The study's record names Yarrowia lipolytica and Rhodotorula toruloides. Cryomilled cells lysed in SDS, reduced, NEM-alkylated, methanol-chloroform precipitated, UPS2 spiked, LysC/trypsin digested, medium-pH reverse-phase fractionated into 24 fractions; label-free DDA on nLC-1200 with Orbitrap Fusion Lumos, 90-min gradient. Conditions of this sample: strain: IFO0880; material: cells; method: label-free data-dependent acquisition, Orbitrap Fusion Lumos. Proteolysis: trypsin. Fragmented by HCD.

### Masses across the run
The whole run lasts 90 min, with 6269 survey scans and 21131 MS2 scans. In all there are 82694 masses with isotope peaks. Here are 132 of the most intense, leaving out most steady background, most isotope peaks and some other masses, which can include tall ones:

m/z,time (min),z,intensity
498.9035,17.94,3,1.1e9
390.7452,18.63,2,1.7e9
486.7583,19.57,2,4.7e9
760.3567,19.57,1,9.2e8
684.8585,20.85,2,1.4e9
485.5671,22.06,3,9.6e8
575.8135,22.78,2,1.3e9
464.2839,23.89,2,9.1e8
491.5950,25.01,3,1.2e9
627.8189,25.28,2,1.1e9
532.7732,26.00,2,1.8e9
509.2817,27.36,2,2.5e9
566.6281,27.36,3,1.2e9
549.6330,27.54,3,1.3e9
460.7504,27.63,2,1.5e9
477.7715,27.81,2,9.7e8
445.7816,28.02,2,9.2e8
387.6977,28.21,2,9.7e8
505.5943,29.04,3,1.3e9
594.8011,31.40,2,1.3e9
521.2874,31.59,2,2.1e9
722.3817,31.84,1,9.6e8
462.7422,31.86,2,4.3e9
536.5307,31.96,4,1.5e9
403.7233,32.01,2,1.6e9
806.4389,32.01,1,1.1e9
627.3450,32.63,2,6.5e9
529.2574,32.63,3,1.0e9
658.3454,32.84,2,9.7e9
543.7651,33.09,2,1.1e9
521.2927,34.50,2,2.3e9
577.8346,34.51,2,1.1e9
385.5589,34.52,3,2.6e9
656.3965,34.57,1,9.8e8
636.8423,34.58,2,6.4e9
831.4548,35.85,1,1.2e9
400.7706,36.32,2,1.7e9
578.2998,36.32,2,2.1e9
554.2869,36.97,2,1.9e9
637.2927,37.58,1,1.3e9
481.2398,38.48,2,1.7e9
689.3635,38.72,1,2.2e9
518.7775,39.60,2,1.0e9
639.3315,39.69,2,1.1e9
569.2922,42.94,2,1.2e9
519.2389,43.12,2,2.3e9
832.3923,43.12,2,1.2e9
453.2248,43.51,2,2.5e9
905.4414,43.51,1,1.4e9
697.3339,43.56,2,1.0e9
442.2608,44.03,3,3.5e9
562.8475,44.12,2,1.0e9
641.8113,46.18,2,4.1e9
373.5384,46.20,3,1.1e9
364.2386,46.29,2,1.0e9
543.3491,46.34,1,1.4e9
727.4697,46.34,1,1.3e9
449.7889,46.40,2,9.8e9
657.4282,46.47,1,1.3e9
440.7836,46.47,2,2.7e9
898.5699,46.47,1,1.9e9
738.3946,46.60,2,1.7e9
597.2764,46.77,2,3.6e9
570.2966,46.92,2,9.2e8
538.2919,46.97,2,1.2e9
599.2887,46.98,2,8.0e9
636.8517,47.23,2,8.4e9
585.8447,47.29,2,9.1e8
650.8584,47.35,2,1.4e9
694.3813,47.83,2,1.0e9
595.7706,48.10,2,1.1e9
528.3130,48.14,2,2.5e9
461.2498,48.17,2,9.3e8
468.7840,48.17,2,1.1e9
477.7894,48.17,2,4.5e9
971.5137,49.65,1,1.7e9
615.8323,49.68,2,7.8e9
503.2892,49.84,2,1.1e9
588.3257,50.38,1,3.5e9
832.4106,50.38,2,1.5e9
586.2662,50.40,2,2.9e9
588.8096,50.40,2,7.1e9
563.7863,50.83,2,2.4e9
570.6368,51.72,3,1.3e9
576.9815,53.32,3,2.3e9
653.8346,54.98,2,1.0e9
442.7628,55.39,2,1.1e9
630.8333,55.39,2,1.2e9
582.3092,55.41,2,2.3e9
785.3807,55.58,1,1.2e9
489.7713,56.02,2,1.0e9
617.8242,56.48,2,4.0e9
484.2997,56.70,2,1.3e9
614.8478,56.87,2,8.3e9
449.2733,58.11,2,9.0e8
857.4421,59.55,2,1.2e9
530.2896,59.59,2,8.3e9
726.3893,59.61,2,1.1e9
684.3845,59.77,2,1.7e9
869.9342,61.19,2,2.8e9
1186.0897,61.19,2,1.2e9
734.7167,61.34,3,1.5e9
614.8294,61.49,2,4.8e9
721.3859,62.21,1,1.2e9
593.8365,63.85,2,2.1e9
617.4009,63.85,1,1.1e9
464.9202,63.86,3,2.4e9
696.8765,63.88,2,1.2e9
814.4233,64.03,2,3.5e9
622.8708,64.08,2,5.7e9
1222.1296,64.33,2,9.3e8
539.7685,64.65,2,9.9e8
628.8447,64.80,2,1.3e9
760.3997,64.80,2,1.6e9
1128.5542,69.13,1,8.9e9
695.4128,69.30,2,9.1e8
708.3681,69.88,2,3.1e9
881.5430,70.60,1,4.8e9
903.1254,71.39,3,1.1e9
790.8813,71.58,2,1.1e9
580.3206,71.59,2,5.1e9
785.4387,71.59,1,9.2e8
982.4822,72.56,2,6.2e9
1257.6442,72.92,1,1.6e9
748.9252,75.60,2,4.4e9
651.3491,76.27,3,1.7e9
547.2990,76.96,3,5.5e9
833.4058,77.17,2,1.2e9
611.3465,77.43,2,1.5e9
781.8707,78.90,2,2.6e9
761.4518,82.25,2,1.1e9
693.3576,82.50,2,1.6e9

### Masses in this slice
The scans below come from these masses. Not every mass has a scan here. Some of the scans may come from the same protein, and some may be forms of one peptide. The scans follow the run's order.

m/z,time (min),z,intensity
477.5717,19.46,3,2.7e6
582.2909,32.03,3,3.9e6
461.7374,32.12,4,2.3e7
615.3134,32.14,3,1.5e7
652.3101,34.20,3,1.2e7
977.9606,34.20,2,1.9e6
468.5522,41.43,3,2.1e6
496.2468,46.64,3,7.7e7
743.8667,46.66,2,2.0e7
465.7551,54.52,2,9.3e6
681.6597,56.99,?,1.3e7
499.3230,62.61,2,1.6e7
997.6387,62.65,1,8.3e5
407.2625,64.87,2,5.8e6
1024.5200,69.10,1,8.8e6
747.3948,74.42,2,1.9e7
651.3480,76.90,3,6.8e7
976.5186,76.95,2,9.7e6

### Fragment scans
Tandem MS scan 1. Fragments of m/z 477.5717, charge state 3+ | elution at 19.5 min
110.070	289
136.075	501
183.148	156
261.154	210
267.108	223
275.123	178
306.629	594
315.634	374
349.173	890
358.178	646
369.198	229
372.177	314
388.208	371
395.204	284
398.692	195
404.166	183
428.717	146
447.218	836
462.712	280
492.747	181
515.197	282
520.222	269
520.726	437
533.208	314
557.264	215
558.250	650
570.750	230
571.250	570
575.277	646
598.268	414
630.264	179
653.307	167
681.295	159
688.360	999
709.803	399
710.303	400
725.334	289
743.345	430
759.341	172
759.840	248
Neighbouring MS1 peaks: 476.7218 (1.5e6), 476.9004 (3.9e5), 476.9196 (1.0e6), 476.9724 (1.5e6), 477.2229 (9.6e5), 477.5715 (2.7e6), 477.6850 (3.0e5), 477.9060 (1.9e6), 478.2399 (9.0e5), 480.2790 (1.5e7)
What each peak is: 261.154 [y3 +GGK], 447.218 [y5 +GE], 575.277 [y6 +Q], 688.360 [y7 +I], 267.108 [b2 +EH], 404.166 [b3 +H], 533.208 [b4 +E], 630.264 [b5 +P], 315.634 [b5(2+)], 743.345 [b6 +I], 372.177 [b6(2+)], 428.717 [b7(2+) +I], 492.747 [b8(2+) +Q], 557.264 [y6-H2O], 558.250 [y6-NH3], 515.197 [b4-H2O], 306.629 [b5-H2O(2+)], 725.334 [b6-H2O], 275.123 [int(HH)], 110.070 [immonium H]
Ranked matches:
* EHHEPIIQGEGGK 0.50
* EHHEPILQGEGGK 0.50
These differ only by I and L, which have the same mass.
Source protein: RHTO0S01e15500g1_1 (RHTO0S_01e15500g, A0A061AN42)

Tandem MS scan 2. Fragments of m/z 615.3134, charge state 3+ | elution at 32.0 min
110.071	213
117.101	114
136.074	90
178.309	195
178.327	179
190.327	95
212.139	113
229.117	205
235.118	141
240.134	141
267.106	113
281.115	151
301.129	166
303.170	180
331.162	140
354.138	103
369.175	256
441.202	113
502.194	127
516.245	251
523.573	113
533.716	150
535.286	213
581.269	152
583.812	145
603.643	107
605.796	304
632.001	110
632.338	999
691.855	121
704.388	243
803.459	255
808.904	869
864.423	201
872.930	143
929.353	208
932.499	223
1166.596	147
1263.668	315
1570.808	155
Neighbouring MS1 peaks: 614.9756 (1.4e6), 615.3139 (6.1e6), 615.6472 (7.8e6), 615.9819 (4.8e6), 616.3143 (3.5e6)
What each peak is: 704.388 [y6], 803.459 [y7 +V], 932.499 [y8 +E], 535.286 [y9(2+) +H], 1166.596 [y10 +P], 583.812 [y10(2+)], 1263.668 [y11 +P], 632.338 [y11(2+)], 808.904 [y14(2+) +SEH], 872.930 [y15(2+) +Q], 581.269 [b5], 691.855 [y12-H2O(2+)], 864.423 [y15-NH3(2+)], 229.117 [int(EV)], 235.118 [int(HP)], 354.138 [int(SEH)], 110.071 [immonium H]
Ranked matches:
* VQSEHPPHEVDTVITR 0.99
Source protein: BY PROTMAP: gi|342321557|gb|EGU13490.1| Phophatase 2C family protein [Rhodotorula glutinis ATCC 204091] (FGENESH: predicted gene_8.239, A0A0K3CHU4)

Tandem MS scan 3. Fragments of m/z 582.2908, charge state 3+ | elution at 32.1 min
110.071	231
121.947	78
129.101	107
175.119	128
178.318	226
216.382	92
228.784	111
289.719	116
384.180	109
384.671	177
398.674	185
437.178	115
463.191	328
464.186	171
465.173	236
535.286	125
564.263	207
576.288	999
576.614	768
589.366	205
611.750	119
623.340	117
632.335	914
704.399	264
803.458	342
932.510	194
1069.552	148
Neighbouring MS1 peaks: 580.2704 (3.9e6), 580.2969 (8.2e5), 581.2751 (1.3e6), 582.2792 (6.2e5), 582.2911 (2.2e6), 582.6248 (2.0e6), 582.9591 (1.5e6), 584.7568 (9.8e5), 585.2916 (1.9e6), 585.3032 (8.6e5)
Against scan 2, this peptide measures about 99.07 Da lighter. Recurring here: that scan's y6, y7, y8, y9(2+) and y11(2+).
What each peak is: 175.119 [y1 +R], 589.366 [y5], 704.399 [y6 +D], 803.458 [y7 +V], 932.510 [y8 +E], 1069.552 [y9 +H], 535.286 [y9(2+)], 632.335 [y11(2+) +PP], 623.340 [y11-H2O(2+)], 464.186 [b4-H2O], 465.173 [b4-NH3], 398.674 [b7-NH3(2+)], 463.191 [b8-NH3(2+)], 576.288 [precursor-H2O(3+)], 576.614 [precursor-NH3(3+)], 110.071 [immonium H]
Ranked matches:
* QSEHPPHEVDTVITR 0.99
Source protein: BY PROTMAP: gi|342321557|gb|EGU13490.1| Phophatase 2C family protein [Rhodotorula glutinis ATCC 204091] (FGENESH: predicted gene_8.239, A0A0K3CHU4)

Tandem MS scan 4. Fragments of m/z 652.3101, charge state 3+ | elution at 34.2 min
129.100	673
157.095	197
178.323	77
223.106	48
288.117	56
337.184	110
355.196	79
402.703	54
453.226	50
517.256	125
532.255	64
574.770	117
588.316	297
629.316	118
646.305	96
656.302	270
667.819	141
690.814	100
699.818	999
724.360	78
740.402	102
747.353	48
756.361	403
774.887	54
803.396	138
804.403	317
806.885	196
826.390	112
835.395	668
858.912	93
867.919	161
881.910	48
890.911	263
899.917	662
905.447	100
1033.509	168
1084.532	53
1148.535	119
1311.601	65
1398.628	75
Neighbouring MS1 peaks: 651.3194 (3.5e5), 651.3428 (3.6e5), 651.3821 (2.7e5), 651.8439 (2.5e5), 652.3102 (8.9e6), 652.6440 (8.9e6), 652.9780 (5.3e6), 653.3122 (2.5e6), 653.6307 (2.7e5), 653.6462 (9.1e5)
What each peak is: 804.403 [y6], 402.703 [y6(2+)], 905.447 [y7 +T], 453.226 [y7(2+)], 1033.509 [y9 +GA], 517.256 [y9(2+)], 1148.535 [y10 +D], 574.770 [y10(2+)], 1311.601 [y11 +Y], 656.302 [y11(2+)], 1398.628 [y12 +S], 699.818 [y12(2+)], 756.361 [y13(2+) +I], 806.885 [y14(2+) +T], 835.395 [y15(2+) +G], 899.917 [y16(2+) +E], 157.095 [b2 +GV], 740.402 [y6-CH4SO], 1084.532 [y10-CH4SO], 667.819 [y12-CH4SO(2+)], 690.814 [y12-H2O(2+)], 724.360 [y13-CH4SO(2+)], 747.353 [y13-H2O(2+)], 774.887 [y14-CH4SO(2+)], 803.396 [y15-CH4SO(2+)], 826.390 [y15-H2O(2+)], 867.919 [y16-CH4SO(2+)], 890.911 [y16-H2O(2+)], 129.100 [a2], 646.305 [precursor-H2O(3+)], 288.117 [int(EGT)]
Ranked matches:
* GVEGTISYDGATPQEM[Oxidation]RK 0.99
Source protein: ABC-2 type transporter-domain containing protein (AAT19DRAFT_14911, A0A2T0A989)

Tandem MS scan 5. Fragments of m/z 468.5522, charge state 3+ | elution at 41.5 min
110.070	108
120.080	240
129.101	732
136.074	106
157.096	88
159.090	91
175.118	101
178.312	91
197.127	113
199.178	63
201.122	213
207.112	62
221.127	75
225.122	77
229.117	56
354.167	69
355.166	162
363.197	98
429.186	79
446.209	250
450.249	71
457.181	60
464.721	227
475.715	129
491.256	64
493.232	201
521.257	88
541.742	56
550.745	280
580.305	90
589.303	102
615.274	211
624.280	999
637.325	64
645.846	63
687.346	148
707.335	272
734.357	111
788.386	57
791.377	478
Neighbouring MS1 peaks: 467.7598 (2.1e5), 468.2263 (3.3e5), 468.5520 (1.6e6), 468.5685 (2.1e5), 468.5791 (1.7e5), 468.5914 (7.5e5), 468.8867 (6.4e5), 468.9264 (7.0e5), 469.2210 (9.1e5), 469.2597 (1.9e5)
What each peak is: 175.118 [y1 +R], 363.197 [y3 +TS], 491.256 [y4 +Q], 734.357 [y6 +GW], 791.377 [y7 +G], 464.721 [y8(2+) +H], 493.232 [y9(2+) +G], 550.745 [y10(2+) +D], 624.280 [y11(2+) +F], 157.096 [b2 +GV], 615.274 [b12(2+)], 541.742 [y10-H2O(2+)], 129.101 [a2], 429.186 [int(GGWQ)], 457.181 [int(FDGH)], 110.070 [immonium H], 120.080 [immonium F], 159.090 [immonium W]
Ranked matches:
* GVFDGHGGWQTSR 0.99
Source protein: BY PROTMAP: gi|342321557|gb|EGU13490.1| Phophatase 2C family protein [Rhodotorula glutinis ATCC 204091] (FGENESH: predicted gene_8.239, A0A0K3CHU4)

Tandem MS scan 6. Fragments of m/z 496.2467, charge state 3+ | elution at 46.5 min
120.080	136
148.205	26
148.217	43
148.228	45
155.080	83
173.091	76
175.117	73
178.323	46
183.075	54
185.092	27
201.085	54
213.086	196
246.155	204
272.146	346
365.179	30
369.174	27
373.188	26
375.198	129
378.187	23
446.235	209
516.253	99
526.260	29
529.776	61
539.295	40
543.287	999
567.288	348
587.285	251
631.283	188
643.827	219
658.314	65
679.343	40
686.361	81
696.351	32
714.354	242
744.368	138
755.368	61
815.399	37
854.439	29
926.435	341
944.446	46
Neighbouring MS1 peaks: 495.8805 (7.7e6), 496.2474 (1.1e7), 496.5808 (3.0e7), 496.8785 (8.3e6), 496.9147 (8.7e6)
What each peak is: 175.117 [y1 +R], 246.155 [y2 +A], 375.198 [y3 +E], 446.235 [y4 +A], 543.287 [y5 +P], 272.146 [y5(2+)], 658.314 [y6 +D], 755.368 [y7 +P], 378.187 [y7(2+)], 529.776 [y9(2+) +RF], 587.285 [y10(2+) +D], 643.827 [y11(2+) +L], 679.343 [y12(2+) +A], 201.085 [b2 +EA], 944.446 [b8], 526.260 [y5-NH3], 183.075 [b2-H2O], 567.288 [b5-H2O], 714.354 [b6-H2O], 926.435 [b8-H2O], 173.091 [a2], 185.092 [int(PD-CO)], 213.086 [int(PD)], 369.174 [int(PAEA)], 516.253 [int(DRFP)], 120.080 [immonium F]
Ranked matches:
* EALDRFPDPAEAR 0.99
Source protein: BY PROTMAP: gi|472588370|gb|EMS25842.1| kinase-related protein [Rhodosporidium toruloides NP11] gi|647396161|emb|CDR38184.1| RHTO0S03e05314g1_1 [Rhodosporidium toruloides] (FGENESH: predicted gene_1.648, A0A0K3C863)

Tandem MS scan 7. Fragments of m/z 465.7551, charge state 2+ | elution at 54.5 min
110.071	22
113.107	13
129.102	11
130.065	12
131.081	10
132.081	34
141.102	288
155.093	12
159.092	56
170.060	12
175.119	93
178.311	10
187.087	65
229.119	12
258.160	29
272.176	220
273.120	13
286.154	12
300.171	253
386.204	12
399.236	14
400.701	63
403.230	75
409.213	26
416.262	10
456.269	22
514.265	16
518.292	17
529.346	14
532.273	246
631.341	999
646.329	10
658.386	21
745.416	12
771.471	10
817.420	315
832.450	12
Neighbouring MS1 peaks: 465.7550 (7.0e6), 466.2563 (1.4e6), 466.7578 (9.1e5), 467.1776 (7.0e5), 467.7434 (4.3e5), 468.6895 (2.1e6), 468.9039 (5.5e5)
What each peak is: 175.119 [y1 +R], 403.230 [y3 +ID], 532.273 [y4 +E], 631.341 [y5 +V], 817.420 [y6 +W], 409.213 [y6(2+)], 300.171 [b2 +IW], 399.236 [b3 +V], 273.120 [y2-NH3], 386.204 [y3-NH3], 514.265 [y4-H2O], 400.701 [y6-NH3(2+)], 272.176 [a2], 229.119 [int(VE)], 258.160 [int(WV-CO)], 286.154 [int(WV)], 159.092 [immonium W]
Ranked matches:
* IWVEIDR 0.99
Source protein: BY PROTMAP: gi|472588370|gb|EMS25842.1| kinase-related protein [Rhodosporidium toruloides NP11] gi|647396161|emb|CDR38184.1| RHTO0S03e05314g1_1 [Rhodosporidium toruloides] (FGENESH: predicted gene_1.648, A0A0K3C863)

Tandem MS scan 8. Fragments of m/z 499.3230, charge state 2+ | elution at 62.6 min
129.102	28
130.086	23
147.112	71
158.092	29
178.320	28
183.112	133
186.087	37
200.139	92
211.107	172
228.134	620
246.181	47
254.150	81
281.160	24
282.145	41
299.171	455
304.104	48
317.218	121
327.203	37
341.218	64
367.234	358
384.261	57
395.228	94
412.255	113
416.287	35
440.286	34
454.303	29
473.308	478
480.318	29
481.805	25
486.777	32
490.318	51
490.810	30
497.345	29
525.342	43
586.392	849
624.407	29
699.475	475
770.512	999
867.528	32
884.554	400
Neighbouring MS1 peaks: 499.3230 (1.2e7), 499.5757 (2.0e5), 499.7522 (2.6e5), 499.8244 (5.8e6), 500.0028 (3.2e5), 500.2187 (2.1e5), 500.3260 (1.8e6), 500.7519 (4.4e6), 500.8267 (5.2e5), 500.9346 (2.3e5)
What each peak is: 147.112 [y1 +K], 246.181 [y2 +V], 317.218 [y3 +A], 416.287 [y4 +V], 473.308 [y5 +G], 586.392 [y6 +L], 699.475 [y7 +L], 770.512 [y8 +A], 884.554 [y9 +N], 228.134 [b2 +LN], 299.171 [b3 +A], 412.255 [b4 +L], 525.342 [b5 +L], 129.102 [y1-H2O], 130.086 [y1-NH3], 867.528 [y9-NH3], 211.107 [b2-NH3], 281.160 [b3-H2O], 282.145 [b3-NH3], 395.228 [b4-NH3], 200.139 [a2], 384.261 [a4], 497.345 [a5], 490.318 [precursor-H2O(2+)], 490.810 [precursor-NH3(2+)], 158.092 [int(NA-CO)], 186.087 [int(NA)], 327.203 [int(GVAV)], 341.218 [int(LGVA)]
Ranked matches:
* LNALLGVAVK 0.99
Source protein: BY PROTMAP: gi|472588370|gb|EMS25842.1| kinase-related protein [Rhodosporidium toruloides NP11] gi|647396161|emb|CDR38184.1| RHTO0S03e05314g1_1 [Rhodosporidium toruloides] (FGENESH: predicted gene_1.648, A0A0K3C863)

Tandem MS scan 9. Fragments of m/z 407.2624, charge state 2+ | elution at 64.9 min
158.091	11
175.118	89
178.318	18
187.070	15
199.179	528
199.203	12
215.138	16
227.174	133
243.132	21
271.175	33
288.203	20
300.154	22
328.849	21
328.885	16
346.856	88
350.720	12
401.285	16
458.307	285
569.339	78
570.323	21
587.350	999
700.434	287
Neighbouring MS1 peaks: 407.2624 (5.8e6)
What each peak is: 175.118 [y1 +R], 288.203 [y2 +L], 401.285 [y3 +L], 458.307 [y4 +G], 587.350 [y5 +E], 700.434 [y6 +L], 350.720 [y6(2+)], 227.174 [b2 +LL], 158.091 [y1-NH3], 271.175 [y2-NH3], 569.339 [y5-H2O], 570.323 [y5-NH3], 199.179 [a2], 187.070 [int(EG)], 215.138 [int(LE-CO)], 243.132 [int(LE)], 300.154 [int(LEG)]
Ranked matches:
* LLEGLLR 0.50
* LLEGILR 0.50
These differ only by I and L, which have the same mass.
Source protein: Alpha beta-hydrolase (FGENESH: predicted gene_1.380, A0A0K3C4H6)

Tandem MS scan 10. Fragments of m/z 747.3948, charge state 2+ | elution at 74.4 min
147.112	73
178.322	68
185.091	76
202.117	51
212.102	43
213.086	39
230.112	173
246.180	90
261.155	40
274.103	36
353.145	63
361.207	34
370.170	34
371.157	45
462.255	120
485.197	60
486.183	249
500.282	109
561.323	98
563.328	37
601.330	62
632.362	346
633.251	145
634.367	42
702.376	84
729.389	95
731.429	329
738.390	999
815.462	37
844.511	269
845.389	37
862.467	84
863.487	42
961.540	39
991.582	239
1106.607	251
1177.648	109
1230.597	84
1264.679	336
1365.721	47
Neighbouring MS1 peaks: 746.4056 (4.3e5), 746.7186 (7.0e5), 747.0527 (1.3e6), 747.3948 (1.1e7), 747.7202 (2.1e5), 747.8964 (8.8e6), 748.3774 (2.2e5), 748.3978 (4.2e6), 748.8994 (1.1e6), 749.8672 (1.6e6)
What each peak is: 147.112 [y1 +K], 246.180 [y2 +V], 361.207 [y3 +D], 462.255 [y4 +T], 561.323 [y5 +V], 632.362 [y6 +A], 731.429 [y7 +V], 844.511 [y8 +L], 991.582 [y9 +F], 1106.607 [y10 +D], 1177.648 [y11 +A], 1264.679 [y12 +S], 1365.721 [y13 +T], 230.112 [b2 +QT], 212.102 [b2-H2O], 213.086 [b2-NH3], 370.170 [b4-H2O], 371.157 [b4-NH3], 485.197 [b5-H2O], 486.183 [b5-NH3], 633.251 [b6-NH3], 1230.597 [b12-H2O], 202.117 [a2], 738.390 [precursor-H2O(2+)], 274.103 [int(SAD)]
Ranked matches:
* QTSADFLVAVTDVK 0.99
Source protein: ABC-2 type transporter-domain containing protein (AAT19DRAFT_14911, A0A2T0A989)

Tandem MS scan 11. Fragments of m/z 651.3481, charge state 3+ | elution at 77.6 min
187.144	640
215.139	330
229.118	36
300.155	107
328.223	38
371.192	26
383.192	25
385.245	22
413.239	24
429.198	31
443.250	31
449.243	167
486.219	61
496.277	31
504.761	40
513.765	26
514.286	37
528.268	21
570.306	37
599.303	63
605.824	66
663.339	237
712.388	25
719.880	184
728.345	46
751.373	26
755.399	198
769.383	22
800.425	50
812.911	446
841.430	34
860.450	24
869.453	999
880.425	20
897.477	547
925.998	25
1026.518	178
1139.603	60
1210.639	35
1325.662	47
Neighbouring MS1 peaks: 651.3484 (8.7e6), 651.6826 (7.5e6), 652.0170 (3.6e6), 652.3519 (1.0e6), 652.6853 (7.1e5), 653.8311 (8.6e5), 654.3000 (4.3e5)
What each peak is: 800.425 [y7], 897.477 [y8 +P], 449.243 [y8(2+)], 1026.518 [y9 +E], 513.765 [y9(2+)], 1139.603 [y10 +I], 570.306 [y10(2+)], 1210.639 [y11 +A], 605.824 [y11(2+)], 1325.662 [y12 +D], 663.339 [y12(2+)], 719.880 [y13(2+) +I], 755.399 [y14(2+) +A], 812.911 [y15(2+) +D], 869.453 [y16(2+) +L], 925.998 [y17(2+) +L], 215.139 [b2 +TL], 328.223 [b3 +L], 443.250 [b4 +D], 514.286 [b5 +A], 504.761 [y9-H2O(2+)], 860.450 [y16-H2O(2+)], 496.277 [b5-H2O], 187.144 [a2], 229.118 [int(LD)], 300.155 [int(LDA)], 371.192 [int(AIDA)], 413.239 [int(LLDA)], 429.198 [int(DAIE)]
Ranked matches:
* TLLDAIDAIEPPSRPTDK 0.90
Source protein: Elongation factor 1-alpha (AAT19DRAFT_12693, A0A2T0AH02)

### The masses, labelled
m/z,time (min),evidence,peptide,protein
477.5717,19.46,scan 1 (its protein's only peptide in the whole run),EHHEPIIQGEGGK (I or L uncertain),RHTO0S01e15500g1_1 (A0A061AN42) (rests on one peptide)
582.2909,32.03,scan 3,QSEHPPHEVDTVITR,BY PROTMAP: gi|342321557|gb|EGU13490.1| Phophatase 2C family protein [Rhodotorula glutinis ATCC 204091] (A0A0K3CHU4)
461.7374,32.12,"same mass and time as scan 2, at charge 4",VQSEHPPHEVDTVITR,BY PROTMAP: gi|342321557|gb|EGU13490.1| Phophatase 2C family protein [Rhodotorula glutinis ATCC 204091] (A0A0K3CHU4)
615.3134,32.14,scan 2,VQSEHPPHEVDTVITR,BY PROTMAP: gi|342321557|gb|EGU13490.1| Phophatase 2C family protein [Rhodotorula glutinis ATCC 204091] (A0A0K3CHU4)
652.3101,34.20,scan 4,GVEGTISYDGATPQEM[Oxidation]RK,ABC-2 type transporter-domain containing protein (A0A2T0A989)
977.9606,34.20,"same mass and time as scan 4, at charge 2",GVEGTISYDGATPQEM[Oxidation]RK,ABC-2 type transporter-domain containing protein (A0A2T0A989)
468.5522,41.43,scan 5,GVFDGHGGWQTSR,BY PROTMAP: gi|342321557|gb|EGU13490.1| Phophatase 2C family protein [Rhodotorula glutinis ATCC 204091] (A0A0K3CHU4)
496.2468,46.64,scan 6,EALDRFPDPAEAR,BY PROTMAP: gi|472588370|gb|EMS25842.1| kinase-related protein [Rhodosporidium toruloides NP11] gi|647396161|emb|CDR38184.1| RHTO0S03e05314g1_1 [Rhodosporidium toruloides] (A0A0K3C863)
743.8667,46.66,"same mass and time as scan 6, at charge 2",EALDRFPDPAEAR,BY PROTMAP: gi|472588370|gb|EMS25842.1| kinase-related protein [Rhodosporidium toruloides NP11] gi|647396161|emb|CDR38184.1| RHTO0S03e05314g1_1 [Rhodosporidium toruloides] (A0A0K3C863)
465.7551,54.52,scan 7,IWVEIDR,BY PROTMAP: gi|472588370|gb|EMS25842.1| kinase-related protein [Rhodosporidium toruloides NP11] gi|647396161|emb|CDR38184.1| RHTO0S03e05314g1_1 [Rhodosporidium toruloides] (A0A0K3C863)
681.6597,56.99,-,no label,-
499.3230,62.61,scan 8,LNALLGVAVK,BY PROTMAP: gi|472588370|gb|EMS25842.1| kinase-related protein [Rhodosporidium toruloides NP11] gi|647396161|emb|CDR38184.1| RHTO0S03e05314g1_1 [Rhodosporidium toruloides] (A0A0K3C863)
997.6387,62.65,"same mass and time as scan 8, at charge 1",LNALLGVAVK,BY PROTMAP: gi|472588370|gb|EMS25842.1| kinase-related protein [Rhodosporidium toruloides NP11] gi|647396161|emb|CDR38184.1| RHTO0S03e05314g1_1 [Rhodosporidium toruloides] (A0A0K3C863)
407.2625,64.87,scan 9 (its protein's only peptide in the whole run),LLEGLLR (I or L uncertain),Alpha beta-hydrolase (A0A0K3C4H6) (rests on one peptide)
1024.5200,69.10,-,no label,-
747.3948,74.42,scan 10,QTSADFLVAVTDVK,ABC-2 type transporter-domain containing protein (A0A2T0A989)
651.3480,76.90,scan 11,TLLDAIDAIEPPSRPTDK,Elongation factor 1-alpha (A0A2T0AH02)
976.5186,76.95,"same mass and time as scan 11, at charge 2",TLLDAIDAIEPPSRPTDK,Elongation factor 1-alpha (A0A2T0AH02)

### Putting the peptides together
- Scans 2, 3 and 5: 3 peptides of BY PROTMAP: gi|342321557|gb|EGU13490.1| Phophatase 2C family protein [Rhodotorula glutinis ATCC 204091] (FGENESH: predicted gene_8.239, A0A0K3CHU4). These scans cover residues 464-476 and 655-670 of its 906 residues.
- Scans 4 and 10: 2 peptides of ABC-2 type transporter-domain containing protein (AAT19DRAFT_14911, A0A2T0A989). These scans cover residues 274-291 and 470-483 of its 1590 residues.
- Scans 6, 7 and 8: 3 peptides of BY PROTMAP: gi|472588370|gb|EMS25842.1| kinase-related protein [Rhodosporidium toruloides NP11] gi|647396161|emb|CDR38184.1| RHTO0S03e05314g1_1 [Rhodosporidium toruloides] (FGENESH: predicted gene_1.648, A0A0K3C863). These scans cover residues 48-57, 94-106 and 187-193 of its 255 residues.